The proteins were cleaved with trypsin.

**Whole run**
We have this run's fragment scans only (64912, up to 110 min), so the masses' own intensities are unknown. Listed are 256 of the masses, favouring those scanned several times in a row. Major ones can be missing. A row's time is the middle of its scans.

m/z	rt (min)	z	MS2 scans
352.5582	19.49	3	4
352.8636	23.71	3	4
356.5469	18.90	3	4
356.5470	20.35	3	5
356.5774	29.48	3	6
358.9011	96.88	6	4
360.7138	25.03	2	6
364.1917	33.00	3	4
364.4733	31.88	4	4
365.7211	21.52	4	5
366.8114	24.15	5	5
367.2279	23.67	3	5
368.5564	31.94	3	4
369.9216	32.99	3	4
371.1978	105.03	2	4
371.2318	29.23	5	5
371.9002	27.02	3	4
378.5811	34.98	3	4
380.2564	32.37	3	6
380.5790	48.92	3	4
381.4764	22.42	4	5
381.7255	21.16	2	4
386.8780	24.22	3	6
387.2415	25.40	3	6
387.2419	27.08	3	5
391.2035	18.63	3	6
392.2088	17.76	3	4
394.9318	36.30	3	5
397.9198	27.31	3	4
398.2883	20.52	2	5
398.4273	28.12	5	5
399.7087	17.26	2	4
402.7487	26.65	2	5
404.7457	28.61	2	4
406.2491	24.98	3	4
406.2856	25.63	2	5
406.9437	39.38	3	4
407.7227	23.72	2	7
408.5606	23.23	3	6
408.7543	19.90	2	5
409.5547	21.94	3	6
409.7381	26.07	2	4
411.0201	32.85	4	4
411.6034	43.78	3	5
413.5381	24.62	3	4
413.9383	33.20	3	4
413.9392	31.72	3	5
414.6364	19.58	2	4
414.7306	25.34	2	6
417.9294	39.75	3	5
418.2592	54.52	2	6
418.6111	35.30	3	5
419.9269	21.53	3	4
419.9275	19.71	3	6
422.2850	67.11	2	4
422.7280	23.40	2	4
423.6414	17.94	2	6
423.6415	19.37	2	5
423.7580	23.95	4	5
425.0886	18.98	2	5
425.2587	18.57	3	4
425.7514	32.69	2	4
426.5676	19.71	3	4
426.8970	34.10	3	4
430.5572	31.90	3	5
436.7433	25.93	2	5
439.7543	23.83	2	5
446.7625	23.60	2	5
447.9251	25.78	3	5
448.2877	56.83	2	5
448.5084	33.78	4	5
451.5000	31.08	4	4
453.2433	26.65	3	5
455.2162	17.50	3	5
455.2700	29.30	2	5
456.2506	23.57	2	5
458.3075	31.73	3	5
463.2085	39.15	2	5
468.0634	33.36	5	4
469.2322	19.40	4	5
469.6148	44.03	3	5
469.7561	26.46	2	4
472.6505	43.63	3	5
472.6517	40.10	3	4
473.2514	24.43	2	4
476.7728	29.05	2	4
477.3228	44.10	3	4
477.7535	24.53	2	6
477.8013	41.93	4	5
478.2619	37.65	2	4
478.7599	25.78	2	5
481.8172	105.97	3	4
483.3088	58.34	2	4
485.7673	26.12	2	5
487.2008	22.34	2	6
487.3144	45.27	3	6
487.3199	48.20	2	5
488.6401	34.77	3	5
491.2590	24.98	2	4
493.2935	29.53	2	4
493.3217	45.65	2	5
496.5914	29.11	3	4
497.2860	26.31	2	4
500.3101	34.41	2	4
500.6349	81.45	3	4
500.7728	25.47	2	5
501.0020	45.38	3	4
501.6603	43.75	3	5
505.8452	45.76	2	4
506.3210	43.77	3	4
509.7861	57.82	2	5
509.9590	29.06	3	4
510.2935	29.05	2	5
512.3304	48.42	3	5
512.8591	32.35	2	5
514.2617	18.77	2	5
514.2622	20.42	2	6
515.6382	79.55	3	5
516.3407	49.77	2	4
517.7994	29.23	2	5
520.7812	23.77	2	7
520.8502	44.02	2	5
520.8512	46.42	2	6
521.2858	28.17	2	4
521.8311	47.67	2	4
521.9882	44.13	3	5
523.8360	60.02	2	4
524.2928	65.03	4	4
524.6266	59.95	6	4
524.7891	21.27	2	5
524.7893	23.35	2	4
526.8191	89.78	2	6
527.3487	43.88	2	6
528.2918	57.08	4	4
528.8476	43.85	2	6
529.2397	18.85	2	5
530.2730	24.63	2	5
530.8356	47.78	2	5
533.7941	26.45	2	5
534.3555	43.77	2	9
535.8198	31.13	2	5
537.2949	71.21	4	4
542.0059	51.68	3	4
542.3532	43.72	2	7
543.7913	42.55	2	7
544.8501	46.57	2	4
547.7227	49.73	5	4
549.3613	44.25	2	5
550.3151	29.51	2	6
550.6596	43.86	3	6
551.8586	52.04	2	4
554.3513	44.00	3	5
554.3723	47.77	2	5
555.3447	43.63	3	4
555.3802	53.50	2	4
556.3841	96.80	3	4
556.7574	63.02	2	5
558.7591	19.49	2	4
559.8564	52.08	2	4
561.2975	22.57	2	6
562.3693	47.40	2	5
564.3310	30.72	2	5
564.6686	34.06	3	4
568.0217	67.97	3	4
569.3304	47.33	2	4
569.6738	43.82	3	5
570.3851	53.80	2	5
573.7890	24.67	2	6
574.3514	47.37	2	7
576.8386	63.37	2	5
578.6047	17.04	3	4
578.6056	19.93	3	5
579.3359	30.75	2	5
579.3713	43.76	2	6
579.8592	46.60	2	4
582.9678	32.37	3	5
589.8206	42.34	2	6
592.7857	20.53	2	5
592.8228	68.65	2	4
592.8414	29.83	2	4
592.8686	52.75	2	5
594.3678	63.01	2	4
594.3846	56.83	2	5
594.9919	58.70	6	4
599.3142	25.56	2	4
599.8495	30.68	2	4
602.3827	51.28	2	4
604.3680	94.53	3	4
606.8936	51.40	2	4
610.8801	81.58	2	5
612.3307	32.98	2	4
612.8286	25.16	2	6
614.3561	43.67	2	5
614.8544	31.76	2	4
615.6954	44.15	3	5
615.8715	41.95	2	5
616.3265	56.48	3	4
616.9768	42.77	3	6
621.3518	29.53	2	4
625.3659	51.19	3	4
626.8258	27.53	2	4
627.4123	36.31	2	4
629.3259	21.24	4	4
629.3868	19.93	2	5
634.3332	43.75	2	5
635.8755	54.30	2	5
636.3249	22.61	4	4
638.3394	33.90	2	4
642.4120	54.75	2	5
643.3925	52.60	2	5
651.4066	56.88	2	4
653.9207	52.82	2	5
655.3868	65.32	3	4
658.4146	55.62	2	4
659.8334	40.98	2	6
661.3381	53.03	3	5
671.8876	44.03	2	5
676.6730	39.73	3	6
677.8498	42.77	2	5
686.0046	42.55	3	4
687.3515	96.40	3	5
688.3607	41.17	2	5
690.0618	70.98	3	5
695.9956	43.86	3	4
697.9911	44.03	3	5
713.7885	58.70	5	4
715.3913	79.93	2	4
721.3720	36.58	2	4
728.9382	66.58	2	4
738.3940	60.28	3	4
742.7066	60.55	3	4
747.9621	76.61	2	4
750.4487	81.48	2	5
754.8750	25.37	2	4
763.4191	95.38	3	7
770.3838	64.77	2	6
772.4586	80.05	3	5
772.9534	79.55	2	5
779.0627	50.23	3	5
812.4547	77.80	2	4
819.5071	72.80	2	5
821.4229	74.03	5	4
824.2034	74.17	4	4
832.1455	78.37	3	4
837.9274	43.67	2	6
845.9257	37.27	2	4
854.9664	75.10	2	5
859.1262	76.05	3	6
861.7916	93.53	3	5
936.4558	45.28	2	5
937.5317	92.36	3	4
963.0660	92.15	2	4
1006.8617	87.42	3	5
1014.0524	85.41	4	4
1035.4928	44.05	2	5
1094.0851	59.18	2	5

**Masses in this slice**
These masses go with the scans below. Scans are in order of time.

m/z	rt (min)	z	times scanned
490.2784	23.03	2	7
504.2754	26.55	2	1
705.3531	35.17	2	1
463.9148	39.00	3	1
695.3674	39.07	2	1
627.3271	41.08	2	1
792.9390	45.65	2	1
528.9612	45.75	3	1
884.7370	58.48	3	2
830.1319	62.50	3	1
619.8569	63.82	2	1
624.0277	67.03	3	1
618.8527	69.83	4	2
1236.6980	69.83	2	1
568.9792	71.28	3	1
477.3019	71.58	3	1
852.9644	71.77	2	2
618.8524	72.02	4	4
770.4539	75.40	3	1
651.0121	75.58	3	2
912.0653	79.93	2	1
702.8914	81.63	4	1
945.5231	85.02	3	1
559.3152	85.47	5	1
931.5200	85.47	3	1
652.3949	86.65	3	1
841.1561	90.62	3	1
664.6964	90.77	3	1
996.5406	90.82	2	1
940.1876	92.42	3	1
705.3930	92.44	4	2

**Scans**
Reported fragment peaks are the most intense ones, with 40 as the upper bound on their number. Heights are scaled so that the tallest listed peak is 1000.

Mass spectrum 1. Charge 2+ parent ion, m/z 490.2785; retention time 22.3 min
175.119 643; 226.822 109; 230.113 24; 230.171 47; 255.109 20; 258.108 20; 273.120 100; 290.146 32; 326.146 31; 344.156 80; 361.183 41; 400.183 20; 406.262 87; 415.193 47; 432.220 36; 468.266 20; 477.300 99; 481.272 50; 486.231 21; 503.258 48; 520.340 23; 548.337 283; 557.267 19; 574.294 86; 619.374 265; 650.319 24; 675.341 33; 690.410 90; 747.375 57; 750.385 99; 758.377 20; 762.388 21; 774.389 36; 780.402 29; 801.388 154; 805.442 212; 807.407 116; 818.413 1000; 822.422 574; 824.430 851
Rank 1: [TMTpro]-TAAAADR - 99%
What each peak is: 175.119 y1, 290.146 y2, 361.183 y3, 432.220 y4, 503.258 y5, 574.294 y6, 406.262 b1, 477.300 b2, 548.337 b3, 619.374 b4, 690.410 b5, 805.442 b6, 273.120 y2-NH3, 344.156 y3-NH3, 415.193 y4-NH3, 486.231 y5-NH3, 557.267 y6-NH3, 520.340 a3, 481.272 parent-H2O++, 258.108 internal AAD

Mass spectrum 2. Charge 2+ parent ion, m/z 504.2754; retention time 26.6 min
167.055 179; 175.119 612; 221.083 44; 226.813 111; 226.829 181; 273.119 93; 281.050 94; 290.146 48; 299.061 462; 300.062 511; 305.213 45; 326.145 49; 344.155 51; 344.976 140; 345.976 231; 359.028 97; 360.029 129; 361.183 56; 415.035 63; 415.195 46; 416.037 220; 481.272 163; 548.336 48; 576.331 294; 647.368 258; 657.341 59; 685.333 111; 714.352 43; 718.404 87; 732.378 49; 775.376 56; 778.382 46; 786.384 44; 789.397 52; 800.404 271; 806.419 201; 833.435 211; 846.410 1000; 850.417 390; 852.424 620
Against scan 1, the neutral mass is about 27.99 Da heavier. Recurring here: scan 1's y1, y2 and y3. Shifted by that mass: scan 1's b3 to 576.331, b4 to 647.368, b5 to 718.404, b6 to 833.435.
Rank 1: [TMTpro]-T[Formyl]AAAADR - 85%
What each peak is: 175.119 y1, 290.146 y2, 361.183 y3, 576.331 b3, 647.368 b4, 718.404 b5, 833.435 b6, 273.119 y2-NH3, 344.155 y3-NH3, 415.195 y4-NH3, 548.336 a3, 305.213 intact tag

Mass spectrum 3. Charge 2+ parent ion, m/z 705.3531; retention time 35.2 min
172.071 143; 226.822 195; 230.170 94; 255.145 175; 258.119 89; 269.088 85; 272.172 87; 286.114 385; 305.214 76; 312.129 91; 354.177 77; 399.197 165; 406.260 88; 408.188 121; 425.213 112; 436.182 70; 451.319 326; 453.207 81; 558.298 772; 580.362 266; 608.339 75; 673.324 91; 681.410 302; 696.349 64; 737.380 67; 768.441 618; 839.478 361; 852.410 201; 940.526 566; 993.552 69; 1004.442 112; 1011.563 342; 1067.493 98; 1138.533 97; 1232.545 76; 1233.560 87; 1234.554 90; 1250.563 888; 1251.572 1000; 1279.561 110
Rank 1: [TMTpro]-TAMEDSGAAPR - 99%
What each peak is: 272.172 y2, 558.298 y6, 673.324 y7, 1004.442 y10, 406.260 b1, 608.339 b3, 737.380 b4, 852.410 b5, 1067.493 b8, 1138.533 b9, 255.145 y2-NH3, 696.349 parent-H2O++, 305.214 intact tag

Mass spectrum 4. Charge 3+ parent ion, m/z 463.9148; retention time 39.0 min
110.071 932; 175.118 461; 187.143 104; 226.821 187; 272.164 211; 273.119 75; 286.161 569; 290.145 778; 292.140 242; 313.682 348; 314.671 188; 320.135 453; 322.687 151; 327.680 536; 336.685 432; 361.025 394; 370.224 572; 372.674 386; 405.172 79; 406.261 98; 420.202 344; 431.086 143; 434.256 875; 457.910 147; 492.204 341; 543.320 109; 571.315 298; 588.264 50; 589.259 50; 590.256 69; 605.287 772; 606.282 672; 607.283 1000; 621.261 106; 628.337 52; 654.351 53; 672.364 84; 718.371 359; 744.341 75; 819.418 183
Rank 1: [TMTpro]-EHTILSDDR - 99%
What each peak is: 175.118 y1, 290.145 y2, 405.172 y3, 492.204 y4, 605.287 y5, 718.371 y6, 819.418 y7, 434.256 b1, 571.315 b2, 286.161 b2++, 672.364 b3, 336.685 b3++, 273.119 y2-NH3, 588.264 y5-NH3, 654.351 b3-H2O, 327.680 b3-H2O++, 406.261 a1, 543.320 a2, 457.910 parent-H2O+++, 110.071 imm H

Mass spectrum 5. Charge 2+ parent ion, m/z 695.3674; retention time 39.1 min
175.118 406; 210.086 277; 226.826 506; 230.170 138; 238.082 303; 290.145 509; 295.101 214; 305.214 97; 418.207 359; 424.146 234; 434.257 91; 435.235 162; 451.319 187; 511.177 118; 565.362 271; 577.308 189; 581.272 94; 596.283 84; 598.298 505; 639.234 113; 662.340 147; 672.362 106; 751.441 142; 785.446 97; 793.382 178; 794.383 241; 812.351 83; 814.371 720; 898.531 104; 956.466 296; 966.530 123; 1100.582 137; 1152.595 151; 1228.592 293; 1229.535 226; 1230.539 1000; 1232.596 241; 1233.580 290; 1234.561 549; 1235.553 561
Same neutral mass as scan 4, at another charge and at about the same time. Recurring here: scan 4's b1, b3, y1 and y2.
Rank 1: [TMTpro]-EHTILSDDR - 99%
What each peak is: 175.118 y1, 290.145 y2, 434.257 b1, 672.362 b3, 785.446 b4, 898.531 b5, 1100.582 b7, 305.214 intact tag
Probably co-isolated: [TMTpro]-SADSEYPYR/2 at m/z 696.34, with 435.235 y3, 598.298 y4, 794.383 b5, 814.371 y6

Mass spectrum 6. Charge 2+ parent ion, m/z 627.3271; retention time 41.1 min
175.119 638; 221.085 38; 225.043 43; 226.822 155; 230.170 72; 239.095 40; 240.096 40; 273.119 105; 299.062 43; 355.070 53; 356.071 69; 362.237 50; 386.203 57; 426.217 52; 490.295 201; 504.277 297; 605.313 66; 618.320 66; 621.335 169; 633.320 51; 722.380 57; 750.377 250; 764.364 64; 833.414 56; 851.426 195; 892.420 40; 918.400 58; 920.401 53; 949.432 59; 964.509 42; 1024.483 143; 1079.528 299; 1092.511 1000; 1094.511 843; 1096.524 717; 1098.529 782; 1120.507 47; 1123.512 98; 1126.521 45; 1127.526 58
Rank 1: [TMTpro]-GQMETLDR - 99%
What each peak is: 175.119 y1, 504.277 y4, 633.320 y5, 764.364 y6, 892.420 y7, 362.237 b1, 490.295 b2, 621.335 b3, 750.377 b4, 851.426 b5, 964.509 b6, 1079.528 b7, 273.119 y2-NH3, 386.203 y3-NH3, 833.414 b5-H2O, 722.380 a4, 618.320 parent-H2O++

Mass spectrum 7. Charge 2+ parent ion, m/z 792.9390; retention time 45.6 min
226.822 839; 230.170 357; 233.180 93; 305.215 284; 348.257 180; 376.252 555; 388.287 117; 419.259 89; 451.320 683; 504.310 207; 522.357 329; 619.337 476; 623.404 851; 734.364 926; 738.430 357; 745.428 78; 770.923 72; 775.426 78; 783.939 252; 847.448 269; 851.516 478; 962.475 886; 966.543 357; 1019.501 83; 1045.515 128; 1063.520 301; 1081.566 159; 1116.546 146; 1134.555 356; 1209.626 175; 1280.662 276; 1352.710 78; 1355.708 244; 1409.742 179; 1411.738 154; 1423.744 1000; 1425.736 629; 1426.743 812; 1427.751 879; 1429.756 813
Rank 1: [TMTpro]-AQDDLDTAK[TMTpro] - 99%
What each peak is: 451.320 y1, 522.357 y2, 623.404 y3, 738.430 y4, 851.516 y5, 966.543 y6, 1081.566 y7, 1209.626 y8, 376.252 b1, 504.310 b2, 619.337 b3, 734.364 b4, 847.448 b5, 962.475 b6, 1063.520 b7, 1134.555 b8, 1045.515 b7-H2O, 1116.546 b8-H2O, 348.257 a1, 783.939 parent-H2O++, 305.215 intact tag

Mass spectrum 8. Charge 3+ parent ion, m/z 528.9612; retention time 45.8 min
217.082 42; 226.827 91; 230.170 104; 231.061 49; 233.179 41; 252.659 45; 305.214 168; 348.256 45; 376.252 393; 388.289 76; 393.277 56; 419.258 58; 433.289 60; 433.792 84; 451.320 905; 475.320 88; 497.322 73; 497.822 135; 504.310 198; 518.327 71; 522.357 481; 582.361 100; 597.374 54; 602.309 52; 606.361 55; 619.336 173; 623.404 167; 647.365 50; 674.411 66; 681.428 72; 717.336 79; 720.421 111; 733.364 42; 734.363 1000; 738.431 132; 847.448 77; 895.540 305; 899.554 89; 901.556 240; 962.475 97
Same neutral mass as scan 7, at another charge and at about the same time. The peaks in common include that scan's b3, b4, b5, b6, y1, y2, y3 and y4.
Rank 1: [TMTpro]-AQDDLDTAK[TMTpro] - 99%
What each peak is: 451.320 y1, 522.357 y2, 623.404 y3, 738.431 y4, 376.252 b1, 504.310 b2, 619.336 b3, 734.363 b4, 847.448 b5, 962.475 b6, 720.421 y4-H2O, 602.309 b3-NH3, 717.336 b4-NH3, 348.256 a1, 217.082 internal DT, 231.061 internal DD, 305.214 intact tag

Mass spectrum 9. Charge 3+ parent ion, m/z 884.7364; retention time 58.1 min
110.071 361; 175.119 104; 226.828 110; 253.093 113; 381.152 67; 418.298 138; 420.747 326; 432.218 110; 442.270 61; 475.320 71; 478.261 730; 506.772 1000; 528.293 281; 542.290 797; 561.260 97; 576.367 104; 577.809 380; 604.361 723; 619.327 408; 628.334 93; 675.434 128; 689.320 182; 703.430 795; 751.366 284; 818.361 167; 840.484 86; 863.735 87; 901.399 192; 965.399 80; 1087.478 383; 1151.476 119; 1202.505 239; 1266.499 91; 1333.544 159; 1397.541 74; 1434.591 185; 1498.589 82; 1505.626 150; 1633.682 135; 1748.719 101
Rank 1: [TMTpro]-IGEVHDGAATMDWM[Oxidation]EQEQER - 99%
What each peak is: 175.119 y1, 432.218 y3, 561.260 y4, 689.320 y5, 818.361 y6, 965.399 y7, 1151.476 y8, 1266.499 y9, 1397.541 y10, 1498.589 y11, 418.298 b1, 475.320 b2, 604.361 b3, 703.430 b4, 840.484 b5, 420.747 b5++, 478.261 b6++, 506.772 b7++, 542.290 b8++, 577.809 b9++, 628.334 b10++, 751.366 b12++, 901.399 y7-CH4SO, 1087.478 y8-CH4SO, 1202.505 y9-CH4SO, 1333.544 y10-CH4SO, 1434.591 y11-CH4SO, 1505.626 y12-CH4SO, 1633.682 y14-CH4SO, 1748.719 y15-CH4SO, 619.327 b10-H2O++, 576.367 a3, 675.434 a4, 253.093 internal HD, 381.152 internal HDGA, 110.071 imm H

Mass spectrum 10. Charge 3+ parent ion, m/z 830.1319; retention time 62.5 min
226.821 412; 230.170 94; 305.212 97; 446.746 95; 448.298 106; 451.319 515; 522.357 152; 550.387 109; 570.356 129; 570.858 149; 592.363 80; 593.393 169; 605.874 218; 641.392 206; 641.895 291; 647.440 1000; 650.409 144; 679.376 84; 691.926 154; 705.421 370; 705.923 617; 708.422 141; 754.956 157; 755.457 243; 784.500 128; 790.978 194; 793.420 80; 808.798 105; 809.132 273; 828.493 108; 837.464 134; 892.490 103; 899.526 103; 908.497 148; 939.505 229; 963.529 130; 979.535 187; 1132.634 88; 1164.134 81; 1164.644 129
Rank 1: [TMTpro]-NM[Oxidation]INVALNN[Deamidated]GTLQHPVK[TMTpro] - 85%; or [TMTpro]-NM[Oxidation]INVALN[Deamidated]NGTLQHPVK[TMTpro] - 15%
Localization is not certain.
What each peak is for the first candidate: 451.319 y1, 550.387 y2, 647.440 y3, 784.500 y4, 592.363 y8++, 679.376 b3, 793.420 b4, 892.490 b5, 963.529 b6, 828.493 b5-CH4SO, 899.526 b6-CH4SO, 808.798 parent-CH4SO+++, 305.212 intact tag, 809.132 parent-CH4SO+++ M+1

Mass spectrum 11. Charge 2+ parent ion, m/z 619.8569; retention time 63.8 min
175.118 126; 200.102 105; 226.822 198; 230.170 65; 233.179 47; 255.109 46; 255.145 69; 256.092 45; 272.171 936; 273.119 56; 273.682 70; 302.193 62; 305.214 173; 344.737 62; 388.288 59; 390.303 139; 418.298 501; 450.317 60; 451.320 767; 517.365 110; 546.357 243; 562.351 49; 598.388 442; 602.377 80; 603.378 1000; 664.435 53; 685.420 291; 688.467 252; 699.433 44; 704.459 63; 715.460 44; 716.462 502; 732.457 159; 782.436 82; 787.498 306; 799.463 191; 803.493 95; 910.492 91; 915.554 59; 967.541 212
Rank 1: [TMTpro]-LVFSTDPR - 60%
What each peak is: 175.118 y1, 272.171 y2, 418.298 b1, 517.365 b2, 664.435 b3, 967.541 b6, 255.145 y2-NH3, 390.303 a1, 305.214 intact tag

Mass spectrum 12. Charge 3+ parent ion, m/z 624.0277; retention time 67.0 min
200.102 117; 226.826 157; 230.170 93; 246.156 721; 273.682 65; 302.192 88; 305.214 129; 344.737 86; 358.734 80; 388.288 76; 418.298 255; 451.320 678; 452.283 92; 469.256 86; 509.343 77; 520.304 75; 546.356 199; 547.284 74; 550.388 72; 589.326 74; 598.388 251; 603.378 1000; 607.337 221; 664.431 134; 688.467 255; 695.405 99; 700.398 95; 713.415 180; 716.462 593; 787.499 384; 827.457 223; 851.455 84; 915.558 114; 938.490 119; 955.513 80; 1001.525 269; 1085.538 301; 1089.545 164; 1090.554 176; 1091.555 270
Rank 1: [TMTpro]-TNSPFNQLNVK[TMTpro] - 99%
What each peak is: 451.320 y1, 550.388 y2, 664.431 y3, 520.304 b2, 607.337 b3, 851.455 b5, 589.326 b3-H2O, 305.214 intact tag

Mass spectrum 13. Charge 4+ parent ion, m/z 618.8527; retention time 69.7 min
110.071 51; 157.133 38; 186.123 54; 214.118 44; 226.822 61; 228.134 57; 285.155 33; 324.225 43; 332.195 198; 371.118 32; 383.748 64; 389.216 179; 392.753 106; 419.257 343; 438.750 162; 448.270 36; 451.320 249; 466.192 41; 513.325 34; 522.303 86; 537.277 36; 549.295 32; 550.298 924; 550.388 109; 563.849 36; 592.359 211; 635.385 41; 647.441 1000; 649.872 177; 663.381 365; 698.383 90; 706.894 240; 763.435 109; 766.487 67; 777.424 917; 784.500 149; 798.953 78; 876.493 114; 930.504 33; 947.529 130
Relative to scan 10, this peptide measures about 15.99 Da lighter. Shared peaks include scan 10's y1, y2, y3, y4 and y8++. Moved by the same mass: scan 10's b3 to 663.381, b4 to 777.424, b5 to 876.493, b6 to 947.529.
Rank 1: [TMTpro]-NMINVALNN[Deamidated]GTLQHPVK[TMTpro] - 98%
What each peak is: 451.320 y1, 550.388 y2, 647.441 y3, 324.225 y3++, 784.500 y4, 392.753 y4++, 513.325 y6++, 563.849 y7++, 592.359 y8++, 649.872 y9++, 706.894 y10++, 763.435 y11++, 798.953 y12++, 419.257 b1, 550.298 b2, 663.381 b3, 777.424 b4, 876.493 b5, 947.529 b6, 766.487 y4-H2O, 448.270 y5-NH3++, 698.383 y10-NH3++, 930.504 b6-NH3, 522.303 a2, 635.385 a3, 186.123 internal NV-CO, 214.118 internal NV, 228.134 internal IN, 285.155 internal NVA, 110.071 imm H

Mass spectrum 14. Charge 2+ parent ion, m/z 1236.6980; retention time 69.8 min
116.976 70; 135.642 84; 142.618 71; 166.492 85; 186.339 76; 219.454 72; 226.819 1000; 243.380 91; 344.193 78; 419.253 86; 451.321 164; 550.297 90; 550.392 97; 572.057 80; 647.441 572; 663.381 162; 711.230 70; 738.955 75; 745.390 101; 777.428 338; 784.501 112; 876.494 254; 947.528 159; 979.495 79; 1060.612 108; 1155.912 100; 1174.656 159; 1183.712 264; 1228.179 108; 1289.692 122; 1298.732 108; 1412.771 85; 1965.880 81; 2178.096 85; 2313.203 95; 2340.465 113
Same neutral mass as scan 13, at another charge and at about the same time. The peaks in common include that scan's b3, b4, b5, b6, y1, y2, y3 and y4.
Rank 1: [TMTpro]-NMINVALNN[Deamidated]GTLQHPVK[TMTpro] - 99%
What each peak is: 451.321 y1, 550.392 y2, 647.441 y3, 784.501 y4, 1183.712 y8, 1298.732 y9, 1412.771 y10, 419.253 b1, 550.297 b2, 663.381 b3, 777.428 b4, 876.494 b5, 947.528 b6, 1060.612 b7, 1174.656 b8, 1289.692 b9, 1228.179 parent-NH3++

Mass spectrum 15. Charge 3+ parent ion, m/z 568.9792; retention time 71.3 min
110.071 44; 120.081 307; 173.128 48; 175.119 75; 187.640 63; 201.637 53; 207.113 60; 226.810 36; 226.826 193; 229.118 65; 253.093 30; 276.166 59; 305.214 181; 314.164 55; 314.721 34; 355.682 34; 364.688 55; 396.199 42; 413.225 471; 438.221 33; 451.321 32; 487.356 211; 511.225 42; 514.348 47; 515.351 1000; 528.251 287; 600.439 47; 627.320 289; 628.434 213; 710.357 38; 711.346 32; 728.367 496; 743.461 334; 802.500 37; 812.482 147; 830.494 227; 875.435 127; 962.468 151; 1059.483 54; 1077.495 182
Rank 1: [TMTpro]-PLLDSFTVDHTR - 99%
What each peak is: 175.119 y1, 276.166 y2, 413.225 y3, 528.251 y4, 627.320 y5, 314.164 y5++, 728.367 y6, 364.688 y6++, 875.435 y7, 438.221 y7++, 962.468 y8, 1077.495 y9, 515.351 b2, 628.434 b3, 743.461 b4, 830.494 b5, 396.199 y3-NH3, 511.225 y4-NH3, 710.357 y6-H2O, 711.346 y6-NH3, 355.682 y6-H2O++, 1059.483 y9-H2O, 812.482 b5-H2O, 487.356 a2, 600.439 a3, 802.500 a5, 229.118 internal LD, 253.093 internal DH, 110.071 imm H, 120.081 imm F, 305.214 intact tag

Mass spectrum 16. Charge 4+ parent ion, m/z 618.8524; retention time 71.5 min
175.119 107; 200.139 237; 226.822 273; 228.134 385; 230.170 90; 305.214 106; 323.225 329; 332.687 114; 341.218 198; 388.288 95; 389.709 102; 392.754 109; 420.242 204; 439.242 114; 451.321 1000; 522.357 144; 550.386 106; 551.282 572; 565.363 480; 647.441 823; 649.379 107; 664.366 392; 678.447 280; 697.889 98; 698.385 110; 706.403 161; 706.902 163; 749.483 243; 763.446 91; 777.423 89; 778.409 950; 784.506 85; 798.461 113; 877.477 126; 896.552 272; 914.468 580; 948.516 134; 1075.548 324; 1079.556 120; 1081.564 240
The same neutral mass as scan 14, at another charge, but 2 min later. A modification may sit on another residue here, which would move the fragments between the two sites. Recurring here: that scan's y1, y2, y3 and y4.
Rank 1: [TMTpro]-N[Deamidated]MINVALNNGTLQHPVK[TMTpro] - 99%
What each peak is: 451.321 y1, 550.386 y2, 647.441 y3, 784.506 y4, 392.754 y4++, 649.379 y9++, 706.403 y10++, 798.461 y12++, 420.242 b1, 551.282 b2, 664.366 b3, 778.409 b4, 877.477 b5, 948.516 b6, 697.889 y10-NH3++, 200.139 internal IN-CO, 228.134 internal IN, 305.214 intact tag, 698.385 y10-NH3++ M+1, 706.902 y10++ M+1

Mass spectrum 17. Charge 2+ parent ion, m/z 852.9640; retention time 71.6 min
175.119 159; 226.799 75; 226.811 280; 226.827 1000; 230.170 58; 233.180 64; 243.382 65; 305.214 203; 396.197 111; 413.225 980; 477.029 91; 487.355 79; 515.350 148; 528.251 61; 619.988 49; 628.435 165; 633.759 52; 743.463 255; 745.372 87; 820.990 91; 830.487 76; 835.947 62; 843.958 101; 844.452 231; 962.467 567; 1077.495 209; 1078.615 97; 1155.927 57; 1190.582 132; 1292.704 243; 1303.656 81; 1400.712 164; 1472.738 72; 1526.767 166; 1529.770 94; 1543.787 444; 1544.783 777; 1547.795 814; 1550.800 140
The same neutral mass as scan 15, in a different charge state and at about the same time. The peaks in common include that scan's b3, b4, b5, y1, y3, y4, y8 and y9.
Rank 1: [TMTpro]-PLLDSFTVDHTR - 99%
What each peak is: 175.119 y1, 413.225 y3, 528.251 y4, 962.467 y8, 1077.495 y9, 1190.582 y10, 1303.656 y11, 515.350 b2, 628.435 b3, 743.463 b4, 830.487 b5, 1078.615 b7, 1292.704 b9, 396.197 y3-NH3, 487.355 a2, 843.958 parent-H2O++, 844.452 parent-NH3++, 305.214 intact tag

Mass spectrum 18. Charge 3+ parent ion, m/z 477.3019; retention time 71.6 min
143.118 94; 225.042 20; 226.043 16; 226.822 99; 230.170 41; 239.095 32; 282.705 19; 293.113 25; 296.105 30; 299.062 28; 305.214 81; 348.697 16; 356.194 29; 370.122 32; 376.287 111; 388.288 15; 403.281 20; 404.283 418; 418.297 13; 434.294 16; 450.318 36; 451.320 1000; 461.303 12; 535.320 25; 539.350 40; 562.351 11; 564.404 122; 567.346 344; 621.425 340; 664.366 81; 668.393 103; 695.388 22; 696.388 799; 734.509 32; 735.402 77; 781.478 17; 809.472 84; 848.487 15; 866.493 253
Rank 1: [TMTpro]-VYELGIK[TMTpro] - 99%
What each peak is: 451.320 y1, 564.404 y2, 282.705 y2++, 621.425 y3, 734.509 y4, 404.283 b1, 567.346 b2, 696.388 b3, 809.472 b4, 866.493 b5, 434.294 y1-NH3, 848.487 b5-H2O, 376.287 a1, 539.350 a2, 668.393 a3, 781.478 a4, 293.113 internal YE, 305.214 intact tag

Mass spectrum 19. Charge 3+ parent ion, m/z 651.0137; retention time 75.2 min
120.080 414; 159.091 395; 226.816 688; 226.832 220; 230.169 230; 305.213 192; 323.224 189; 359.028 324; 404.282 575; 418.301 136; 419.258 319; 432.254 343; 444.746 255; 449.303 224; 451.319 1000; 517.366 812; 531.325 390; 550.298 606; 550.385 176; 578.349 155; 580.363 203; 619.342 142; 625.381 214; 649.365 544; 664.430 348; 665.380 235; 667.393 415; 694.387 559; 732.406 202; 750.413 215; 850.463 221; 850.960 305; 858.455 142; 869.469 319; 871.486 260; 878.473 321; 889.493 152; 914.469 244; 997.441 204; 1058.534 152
Rank 1: [TMTpro]-VLFNN[Deamidated]GSGYYVGTVR - 90%; or [TMTpro]-VLFN[Deamidated]NGSGYYVGTVR - 5%
Localization is not certain.
What each peak is for the first candidate: 432.254 y4, 531.325 y5, 694.387 y6, 914.469 y8, 1058.534 y10, 404.282 b1, 517.366 b2, 664.430 b3, 120.080 imm F, 305.213 intact tag

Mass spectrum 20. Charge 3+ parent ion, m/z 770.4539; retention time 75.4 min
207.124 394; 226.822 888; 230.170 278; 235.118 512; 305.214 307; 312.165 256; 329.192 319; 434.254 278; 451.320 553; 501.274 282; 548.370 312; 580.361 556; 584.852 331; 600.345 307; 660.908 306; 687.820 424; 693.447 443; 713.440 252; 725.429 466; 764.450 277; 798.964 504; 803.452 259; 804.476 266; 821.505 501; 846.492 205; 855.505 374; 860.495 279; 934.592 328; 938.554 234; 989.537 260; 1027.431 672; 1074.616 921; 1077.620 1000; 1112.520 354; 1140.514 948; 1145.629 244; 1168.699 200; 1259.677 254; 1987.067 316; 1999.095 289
Rank 1: [TMTpro]-EALK[TMTpro]NGVEFIVATPGR - 99%
What each peak is: 329.192 y3, 501.274 y5, 600.345 y6, 860.495 y8, 989.537 y9, 1145.629 y11, 1259.677 y12, 846.492 y13++, 938.554 y15++, 434.254 b1, 660.908 b7++, 725.429 b8++, 798.964 b9++, 855.505 b10++, 312.165 y3-NH3, 764.450 parent-H2O+++, 305.214 intact tag

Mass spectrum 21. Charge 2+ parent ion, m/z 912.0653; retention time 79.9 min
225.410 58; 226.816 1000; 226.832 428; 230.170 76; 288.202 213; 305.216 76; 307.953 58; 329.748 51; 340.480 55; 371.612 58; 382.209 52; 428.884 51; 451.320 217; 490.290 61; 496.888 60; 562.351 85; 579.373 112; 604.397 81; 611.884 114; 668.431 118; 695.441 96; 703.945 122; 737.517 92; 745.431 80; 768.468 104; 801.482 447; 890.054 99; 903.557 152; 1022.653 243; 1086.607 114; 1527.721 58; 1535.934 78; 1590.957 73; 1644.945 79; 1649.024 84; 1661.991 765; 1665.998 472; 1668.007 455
Rank 1: [TMTpro]-K[TMTpro]GIDTVLAELR - 95%
What each peak is: 288.202 y2, 801.482 y7, 1086.607 y10, 737.517 b1, 1022.653 b4, 562.351 b5++, 611.884 b6++, 668.431 b7++, 703.945 b8++, 1535.934 b9, 768.468 b9++, 1649.024 b10, 695.441 b8-NH3++, 903.557 parent-NH3++, 305.216 intact tag

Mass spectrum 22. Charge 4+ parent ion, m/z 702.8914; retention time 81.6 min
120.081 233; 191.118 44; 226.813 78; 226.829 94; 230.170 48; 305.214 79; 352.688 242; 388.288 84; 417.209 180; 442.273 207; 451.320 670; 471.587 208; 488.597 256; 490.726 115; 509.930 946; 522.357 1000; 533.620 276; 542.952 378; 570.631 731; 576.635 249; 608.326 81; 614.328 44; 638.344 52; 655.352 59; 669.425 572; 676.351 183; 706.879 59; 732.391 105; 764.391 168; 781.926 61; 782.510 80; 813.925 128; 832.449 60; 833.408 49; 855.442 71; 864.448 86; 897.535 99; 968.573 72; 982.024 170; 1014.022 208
Rank 1: [TMTpro]-HFDEM[Oxidation]K[TMTpro]DVTIADLFAK[TMTpro] - 99%
What each peak is: 451.320 y1, 522.357 y2, 669.425 y3, 782.510 y4, 897.535 y5, 968.573 y6, 442.273 b1, 352.688 b3++, 833.408 b4, 417.209 b4++, 490.726 b5++, 706.879 b6++, 471.587 b6+++, 764.391 b7++, 509.930 b7+++, 813.925 b8++, 542.952 b8+++, 864.448 b9++, 576.635 b9+++, 614.328 b10+++, 1014.022 b12++, 676.351 b12+++, 855.442 b9-H2O++, 120.081 imm F, 305.214 intact tag

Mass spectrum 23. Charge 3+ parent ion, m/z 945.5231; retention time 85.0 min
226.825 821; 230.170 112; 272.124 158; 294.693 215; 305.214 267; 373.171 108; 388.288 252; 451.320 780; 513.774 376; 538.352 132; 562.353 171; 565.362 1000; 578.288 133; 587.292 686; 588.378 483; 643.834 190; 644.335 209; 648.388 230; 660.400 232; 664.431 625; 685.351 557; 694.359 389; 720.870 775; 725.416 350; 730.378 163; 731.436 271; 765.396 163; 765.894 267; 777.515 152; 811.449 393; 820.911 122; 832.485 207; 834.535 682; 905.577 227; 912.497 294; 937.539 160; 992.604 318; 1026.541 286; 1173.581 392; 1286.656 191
Rank 1: [TMTpro]-ELTYTGGM[Oxidation]ITAAEALSAGLVNK[TMTpro] - 99%
What each peak is: 451.320 y1, 565.362 y2, 664.431 y3, 777.515 y4, 834.535 y5, 905.577 y6, 992.604 y7, 648.388 b3, 811.449 b4, 912.497 b5, 1026.541 b7, 1173.581 b8, 1286.656 b9, 272.124 internal AAE, 373.171 internal TAAE, 305.214 intact tag

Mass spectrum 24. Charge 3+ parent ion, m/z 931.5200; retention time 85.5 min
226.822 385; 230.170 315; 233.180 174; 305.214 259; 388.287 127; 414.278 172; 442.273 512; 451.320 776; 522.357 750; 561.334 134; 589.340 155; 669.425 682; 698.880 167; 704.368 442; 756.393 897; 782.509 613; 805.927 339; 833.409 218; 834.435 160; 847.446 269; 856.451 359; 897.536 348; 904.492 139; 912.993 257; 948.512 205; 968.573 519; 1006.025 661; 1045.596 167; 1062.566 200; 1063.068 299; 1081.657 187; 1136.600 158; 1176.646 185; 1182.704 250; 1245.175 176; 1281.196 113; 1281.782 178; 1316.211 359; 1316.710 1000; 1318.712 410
Compared with scan 22, the neutral mass is about 16.00 Da lighter. The peaks in common include that scan's b1, b4, y1, y2, y3, y4, y5 and y6. Moved by the same mass, divided by the ion's charge: that scan's b6++ to 698.880, b7++ to 756.393, b8++ to 805.927, b9++ to 856.451, b12++ to 1006.025.
Rank 1: [TMTpro]-HFDEMK[TMTpro]DVTIADLFAK[TMTpro] - 99%
What each peak is: 451.320 y1, 522.357 y2, 669.425 y3, 782.509 y4, 897.536 y5, 968.573 y6, 1081.657 y7, 1182.704 y8, 1281.782 y9, 442.273 b1, 589.340 b2, 704.368 b3, 833.409 b4, 698.880 b6++, 756.393 b7++, 805.927 b8++, 856.451 b9++, 912.993 b10++, 948.512 b11++, 1006.025 b12++, 1062.566 b13++, 847.446 b9-H2O++, 414.278 a1, 305.214 intact tag, 1063.068 b13++ M+1

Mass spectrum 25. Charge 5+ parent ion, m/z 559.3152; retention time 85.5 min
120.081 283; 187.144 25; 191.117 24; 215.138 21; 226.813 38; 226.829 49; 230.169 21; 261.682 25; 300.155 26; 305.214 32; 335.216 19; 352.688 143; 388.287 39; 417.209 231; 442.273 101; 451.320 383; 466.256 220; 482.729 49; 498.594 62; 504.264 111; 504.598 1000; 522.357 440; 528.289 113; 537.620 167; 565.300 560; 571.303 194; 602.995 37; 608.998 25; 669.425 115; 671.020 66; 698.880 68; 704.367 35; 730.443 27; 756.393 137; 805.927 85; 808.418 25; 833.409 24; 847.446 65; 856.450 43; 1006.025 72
Same neutral mass as scan 24, at another charge and at about the same time. The peaks in common include that scan's b6++, b7++, b8++, b9++, b12++, y1, y2 and y3.
Rank 1: [TMTpro]-HFDEMK[TMTpro]DVTIADLFAK[TMTpro] - 99%
What each peak is: 451.320 y1, 522.357 y2, 261.682 y2++, 669.425 y3, 335.216 y3++, 442.273 b1, 704.367 b3, 352.688 b3++, 833.409 b4, 417.209 b4++, 482.729 b5++, 698.880 b6++, 466.256 b6+++, 756.393 b7++, 504.598 b7+++, 805.927 b8++, 537.620 b8+++, 856.450 b9++, 571.303 b9+++, 608.998 b10+++, 1006.025 b12++, 671.020 b12+++, 847.446 b9-H2O++, 187.144 internal TI-CO, 215.138 internal TI, 300.155 internal IAD, 808.418 internal DEMK[TMTpro], 120.081 imm F, 305.214 intact tag

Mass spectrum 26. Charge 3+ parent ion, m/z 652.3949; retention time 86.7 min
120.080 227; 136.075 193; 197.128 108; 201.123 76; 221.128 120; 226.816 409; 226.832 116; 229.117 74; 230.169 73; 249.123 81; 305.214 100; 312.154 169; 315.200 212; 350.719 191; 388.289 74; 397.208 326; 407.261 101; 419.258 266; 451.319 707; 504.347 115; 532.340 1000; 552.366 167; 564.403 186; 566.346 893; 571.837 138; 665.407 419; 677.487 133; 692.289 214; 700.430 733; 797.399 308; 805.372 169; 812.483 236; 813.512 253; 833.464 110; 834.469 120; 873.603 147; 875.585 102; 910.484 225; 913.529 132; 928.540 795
Rank 1: [TMTpro]-NLPALDITFVDK[TMTpro] isolated at M+1 - 90%
What each peak is: 451.319 y1, 566.346 y2, 665.407 y3, 812.483 y4, 913.529 y5, 419.258 b1, 532.340 b2, 700.430 b4, 813.512 b5, 928.540 b6, 504.347 a2, 201.123 internal LD-CO, 221.128 internal TF-CO, 229.117 internal LD, 249.123 internal TF, 397.208 internal PALD, 120.080 imm F, 305.214 intact tag

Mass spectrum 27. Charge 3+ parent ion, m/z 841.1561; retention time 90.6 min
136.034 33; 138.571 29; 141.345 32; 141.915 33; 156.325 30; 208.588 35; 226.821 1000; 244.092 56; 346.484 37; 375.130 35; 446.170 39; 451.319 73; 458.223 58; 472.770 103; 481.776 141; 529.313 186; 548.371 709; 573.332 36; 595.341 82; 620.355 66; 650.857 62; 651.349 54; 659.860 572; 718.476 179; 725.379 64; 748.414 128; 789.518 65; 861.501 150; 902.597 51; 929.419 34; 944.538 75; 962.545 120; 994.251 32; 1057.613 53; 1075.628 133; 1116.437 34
Rank 1: [TMTpro]-TVDQLTLNEMAVIAGLPK[TMTpro] - 99%
What each peak is: 451.319 y1, 548.371 y2, 718.476 y4, 789.518 y5, 902.597 y6, 620.355 b3, 748.414 b4, 861.501 b5, 962.545 b6, 1075.628 b7, 944.538 b6-H2O, 1057.613 b7-H2O, 375.130 internal NEM, 446.170 internal NEMA, 458.223 internal DQLT

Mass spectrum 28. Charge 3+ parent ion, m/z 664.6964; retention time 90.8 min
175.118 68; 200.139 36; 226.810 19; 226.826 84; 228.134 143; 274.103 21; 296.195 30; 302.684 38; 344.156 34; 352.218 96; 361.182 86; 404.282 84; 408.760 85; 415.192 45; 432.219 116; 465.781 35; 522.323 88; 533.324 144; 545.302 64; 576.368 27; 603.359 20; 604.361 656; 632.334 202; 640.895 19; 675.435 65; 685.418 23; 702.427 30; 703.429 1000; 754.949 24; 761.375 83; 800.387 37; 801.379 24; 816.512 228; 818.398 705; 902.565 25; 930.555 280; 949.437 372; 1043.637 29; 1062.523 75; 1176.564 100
Rank 1: [TMTpro]-VEAVINLMGESIAGER - 99%
What each peak is: 175.118 y1, 361.182 y3, 432.219 y4, 545.302 y5, 632.334 y6, 761.375 y7, 818.398 y8, 949.437 y9, 1062.523 y10, 1176.564 y11, 404.282 b1, 533.324 b2, 604.361 b3, 703.429 b4, 816.512 b5, 930.555 b6, 1043.637 b7, 344.156 y3-NH3, 415.192 y4-NH3, 800.387 y8-H2O, 685.418 b4-H2O, 576.368 a3, 675.435 a4, 902.565 a6, 200.139 internal IN-CO, 228.134 internal IN, 274.103 internal GES

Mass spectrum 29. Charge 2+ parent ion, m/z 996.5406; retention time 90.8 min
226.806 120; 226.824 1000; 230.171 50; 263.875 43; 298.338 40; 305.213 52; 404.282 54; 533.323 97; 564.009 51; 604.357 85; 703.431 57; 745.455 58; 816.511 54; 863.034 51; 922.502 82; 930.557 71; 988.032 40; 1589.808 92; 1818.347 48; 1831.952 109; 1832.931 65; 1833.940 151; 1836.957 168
Same neutral mass as scan 28, at another charge and at about the same time. Shared peaks include scan 28's b1, b2, b3, b4, b5 and b6.
Rank 1: [TMTpro]-VEAVINLMGESIAGER - 90%
What each peak is: 404.282 b1, 533.323 b2, 604.357 b3, 703.431 b4, 816.511 b5, 930.557 b6, 988.032 parent-NH3++, 305.213 intact tag

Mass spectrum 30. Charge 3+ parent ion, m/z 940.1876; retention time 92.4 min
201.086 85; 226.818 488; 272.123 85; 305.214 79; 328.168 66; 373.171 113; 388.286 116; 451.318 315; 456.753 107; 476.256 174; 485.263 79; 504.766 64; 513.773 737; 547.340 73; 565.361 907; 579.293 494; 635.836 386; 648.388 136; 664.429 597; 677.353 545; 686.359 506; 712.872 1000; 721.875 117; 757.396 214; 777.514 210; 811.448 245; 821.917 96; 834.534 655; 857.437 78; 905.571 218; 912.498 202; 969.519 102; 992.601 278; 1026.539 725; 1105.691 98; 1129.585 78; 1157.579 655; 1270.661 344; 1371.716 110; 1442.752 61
Relative to scan 23, this peptide measures about 16.01 Da lighter. The peaks in common include that scan's b7, y1, y2, y3, y4, y5, y6 and y7. Moved by the same mass: that scan's b8 to 1157.579, b9 to 1270.661.
Rank 1: [TMTpro]-ELTYTGGMITAAEALSAGLVNK[TMTpro] - 98%
What each peak is: 451.318 y1, 565.361 y2, 664.429 y3, 777.514 y4, 834.534 y5, 905.571 y6, 992.601 y7, 1105.691 y8, 547.340 b2, 648.388 b3, 811.448 b4, 912.498 b5, 969.519 b6, 1026.539 b7, 1157.579 b8, 1270.661 b9, 1371.716 b10, 1442.752 b11, 1129.585 a8, 201.086 internal AE, 272.123 internal AAE, 373.171 internal TAAE, 305.214 intact tag

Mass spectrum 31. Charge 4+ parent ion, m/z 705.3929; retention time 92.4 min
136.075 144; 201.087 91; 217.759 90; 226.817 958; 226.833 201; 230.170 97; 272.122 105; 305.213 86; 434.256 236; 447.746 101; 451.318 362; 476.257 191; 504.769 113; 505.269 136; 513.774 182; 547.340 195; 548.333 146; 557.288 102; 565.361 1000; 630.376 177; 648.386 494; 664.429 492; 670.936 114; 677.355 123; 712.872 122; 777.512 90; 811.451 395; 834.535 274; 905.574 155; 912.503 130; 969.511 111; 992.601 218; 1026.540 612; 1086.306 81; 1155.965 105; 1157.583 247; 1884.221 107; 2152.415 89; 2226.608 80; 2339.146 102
Same neutral mass as scan 30, at another charge and at about the same time. Shared peaks include scan 30's b8, y1, y2, y3, y4, y5, y6 and y7.
Rank 1: [TMTpro]-ELTYTGGMITAAEALSAGLVNK[TMTpro] - 99%
What each peak is: 451.318 y1, 565.361 y2, 664.429 y3, 777.512 y4, 834.535 y5, 905.574 y6, 992.601 y7, 434.256 b1, 547.340 b2, 648.386 b3, 811.451 b4, 912.503 b5, 969.511 b6, 1026.540 b7, 1157.583 b8, 548.333 y2-NH3, 630.376 b3-H2O, 201.087 internal AE, 272.122 internal AAE, 136.075 imm Y, 305.213 intact tag

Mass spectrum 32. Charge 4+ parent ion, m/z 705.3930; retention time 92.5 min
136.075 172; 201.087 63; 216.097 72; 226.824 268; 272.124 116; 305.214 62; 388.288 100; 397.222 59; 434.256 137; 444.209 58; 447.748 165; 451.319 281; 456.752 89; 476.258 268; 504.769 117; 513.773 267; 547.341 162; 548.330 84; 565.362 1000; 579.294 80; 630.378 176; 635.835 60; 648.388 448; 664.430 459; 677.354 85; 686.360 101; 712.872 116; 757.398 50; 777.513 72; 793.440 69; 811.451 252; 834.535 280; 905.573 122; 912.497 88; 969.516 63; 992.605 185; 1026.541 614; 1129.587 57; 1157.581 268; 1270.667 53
The same precursor as scan 31 and at about the same time. Recurring here: that scan's b8, y1, y2, y3, y4, y5, y6 and y7.
Rank 1: [TMTpro]-ELTYTGGMITAAEALSAGLVNK[TMTpro] - 99%
What each peak is: 451.319 y1, 565.362 y2, 664.430 y3, 777.513 y4, 834.535 y5, 905.573 y6, 992.605 y7, 434.256 b1, 547.341 b2, 648.388 b3, 811.451 b4, 912.497 b5, 969.516 b6, 1026.541 b7, 1157.581 b8, 1270.667 b9, 548.330 y2-NH3, 630.378 b3-H2O, 793.440 b4-H2O, 1129.587 a8, 201.087 internal AE, 216.097 internal TGG, 272.124 internal AAE, 136.075 imm Y, 305.214 intact tag

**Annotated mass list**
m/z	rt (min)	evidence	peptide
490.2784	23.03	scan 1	[TMTpro]-TAAAADR
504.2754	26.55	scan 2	[TMTpro]-T[Formyl]AAAADR
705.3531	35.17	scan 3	[TMTpro]-TAMEDSGAAPR
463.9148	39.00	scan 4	[TMTpro]-EHTILSDDR
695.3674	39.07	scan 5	[TMTpro]-EHTILSDDR
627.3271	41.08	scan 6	[TMTpro]-GQMETLDR
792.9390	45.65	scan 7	[TMTpro]-AQDDLDTAK[TMTpro]
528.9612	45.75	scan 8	[TMTpro]-AQDDLDTAK[TMTpro]
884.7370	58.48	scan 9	[TMTpro]-IGEVHDGAATMDWM[Oxidation]EQEQER
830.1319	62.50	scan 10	[TMTpro]-NM[Oxidation]INVALNN[Deamidated]GTLQHPVK[TMTpro] (site uncertain)
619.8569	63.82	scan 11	[TMTpro]-LVFSTDPR (uncertain)
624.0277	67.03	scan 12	[TMTpro]-TNSPFNQLNVK[TMTpro]
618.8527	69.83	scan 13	[TMTpro]-NMINVALNN[Deamidated]GTLQHPVK[TMTpro]
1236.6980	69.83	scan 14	[TMTpro]-NMINVALNN[Deamidated]GTLQHPVK[TMTpro]
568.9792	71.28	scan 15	[TMTpro]-PLLDSFTVDHTR
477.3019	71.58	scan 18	[TMTpro]-VYELGIK[TMTpro]
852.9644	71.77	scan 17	[TMTpro]-PLLDSFTVDHTR
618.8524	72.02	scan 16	[TMTpro]-N[Deamidated]MINVALNNGTLQHPVK[TMTpro]
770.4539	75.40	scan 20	[TMTpro]-EALK[TMTpro]NGVEFIVATPGR
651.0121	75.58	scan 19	[TMTpro]-VLFNN[Deamidated]GSGYYVGTVR (site uncertain)
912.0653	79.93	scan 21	[TMTpro]-K[TMTpro]GIDTVLAELR
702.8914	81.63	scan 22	[TMTpro]-HFDEM[Oxidation]K[TMTpro]DVTIADLFAK[TMTpro]
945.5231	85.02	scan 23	[TMTpro]-ELTYTGGM[Oxidation]ITAAEALSAGLVNK[TMTpro]
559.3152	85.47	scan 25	[TMTpro]-HFDEMK[TMTpro]DVTIADLFAK[TMTpro]
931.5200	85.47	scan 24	[TMTpro]-HFDEMK[TMTpro]DVTIADLFAK[TMTpro]
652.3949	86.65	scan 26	[TMTpro]-NLPALDITFVDK[TMTpro] isolated at M+1
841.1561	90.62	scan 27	[TMTpro]-TVDQLTLNEMAVIAGLPK[TMTpro]
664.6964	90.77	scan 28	[TMTpro]-VEAVINLMGESIAGER
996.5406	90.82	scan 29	[TMTpro]-VEAVINLMGESIAGER
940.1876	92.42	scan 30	[TMTpro]-ELTYTGGMITAAEALSAGLVNK[TMTpro]
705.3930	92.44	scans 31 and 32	[TMTpro]-ELTYTGGMITAAEALSAGLVNK[TMTpro]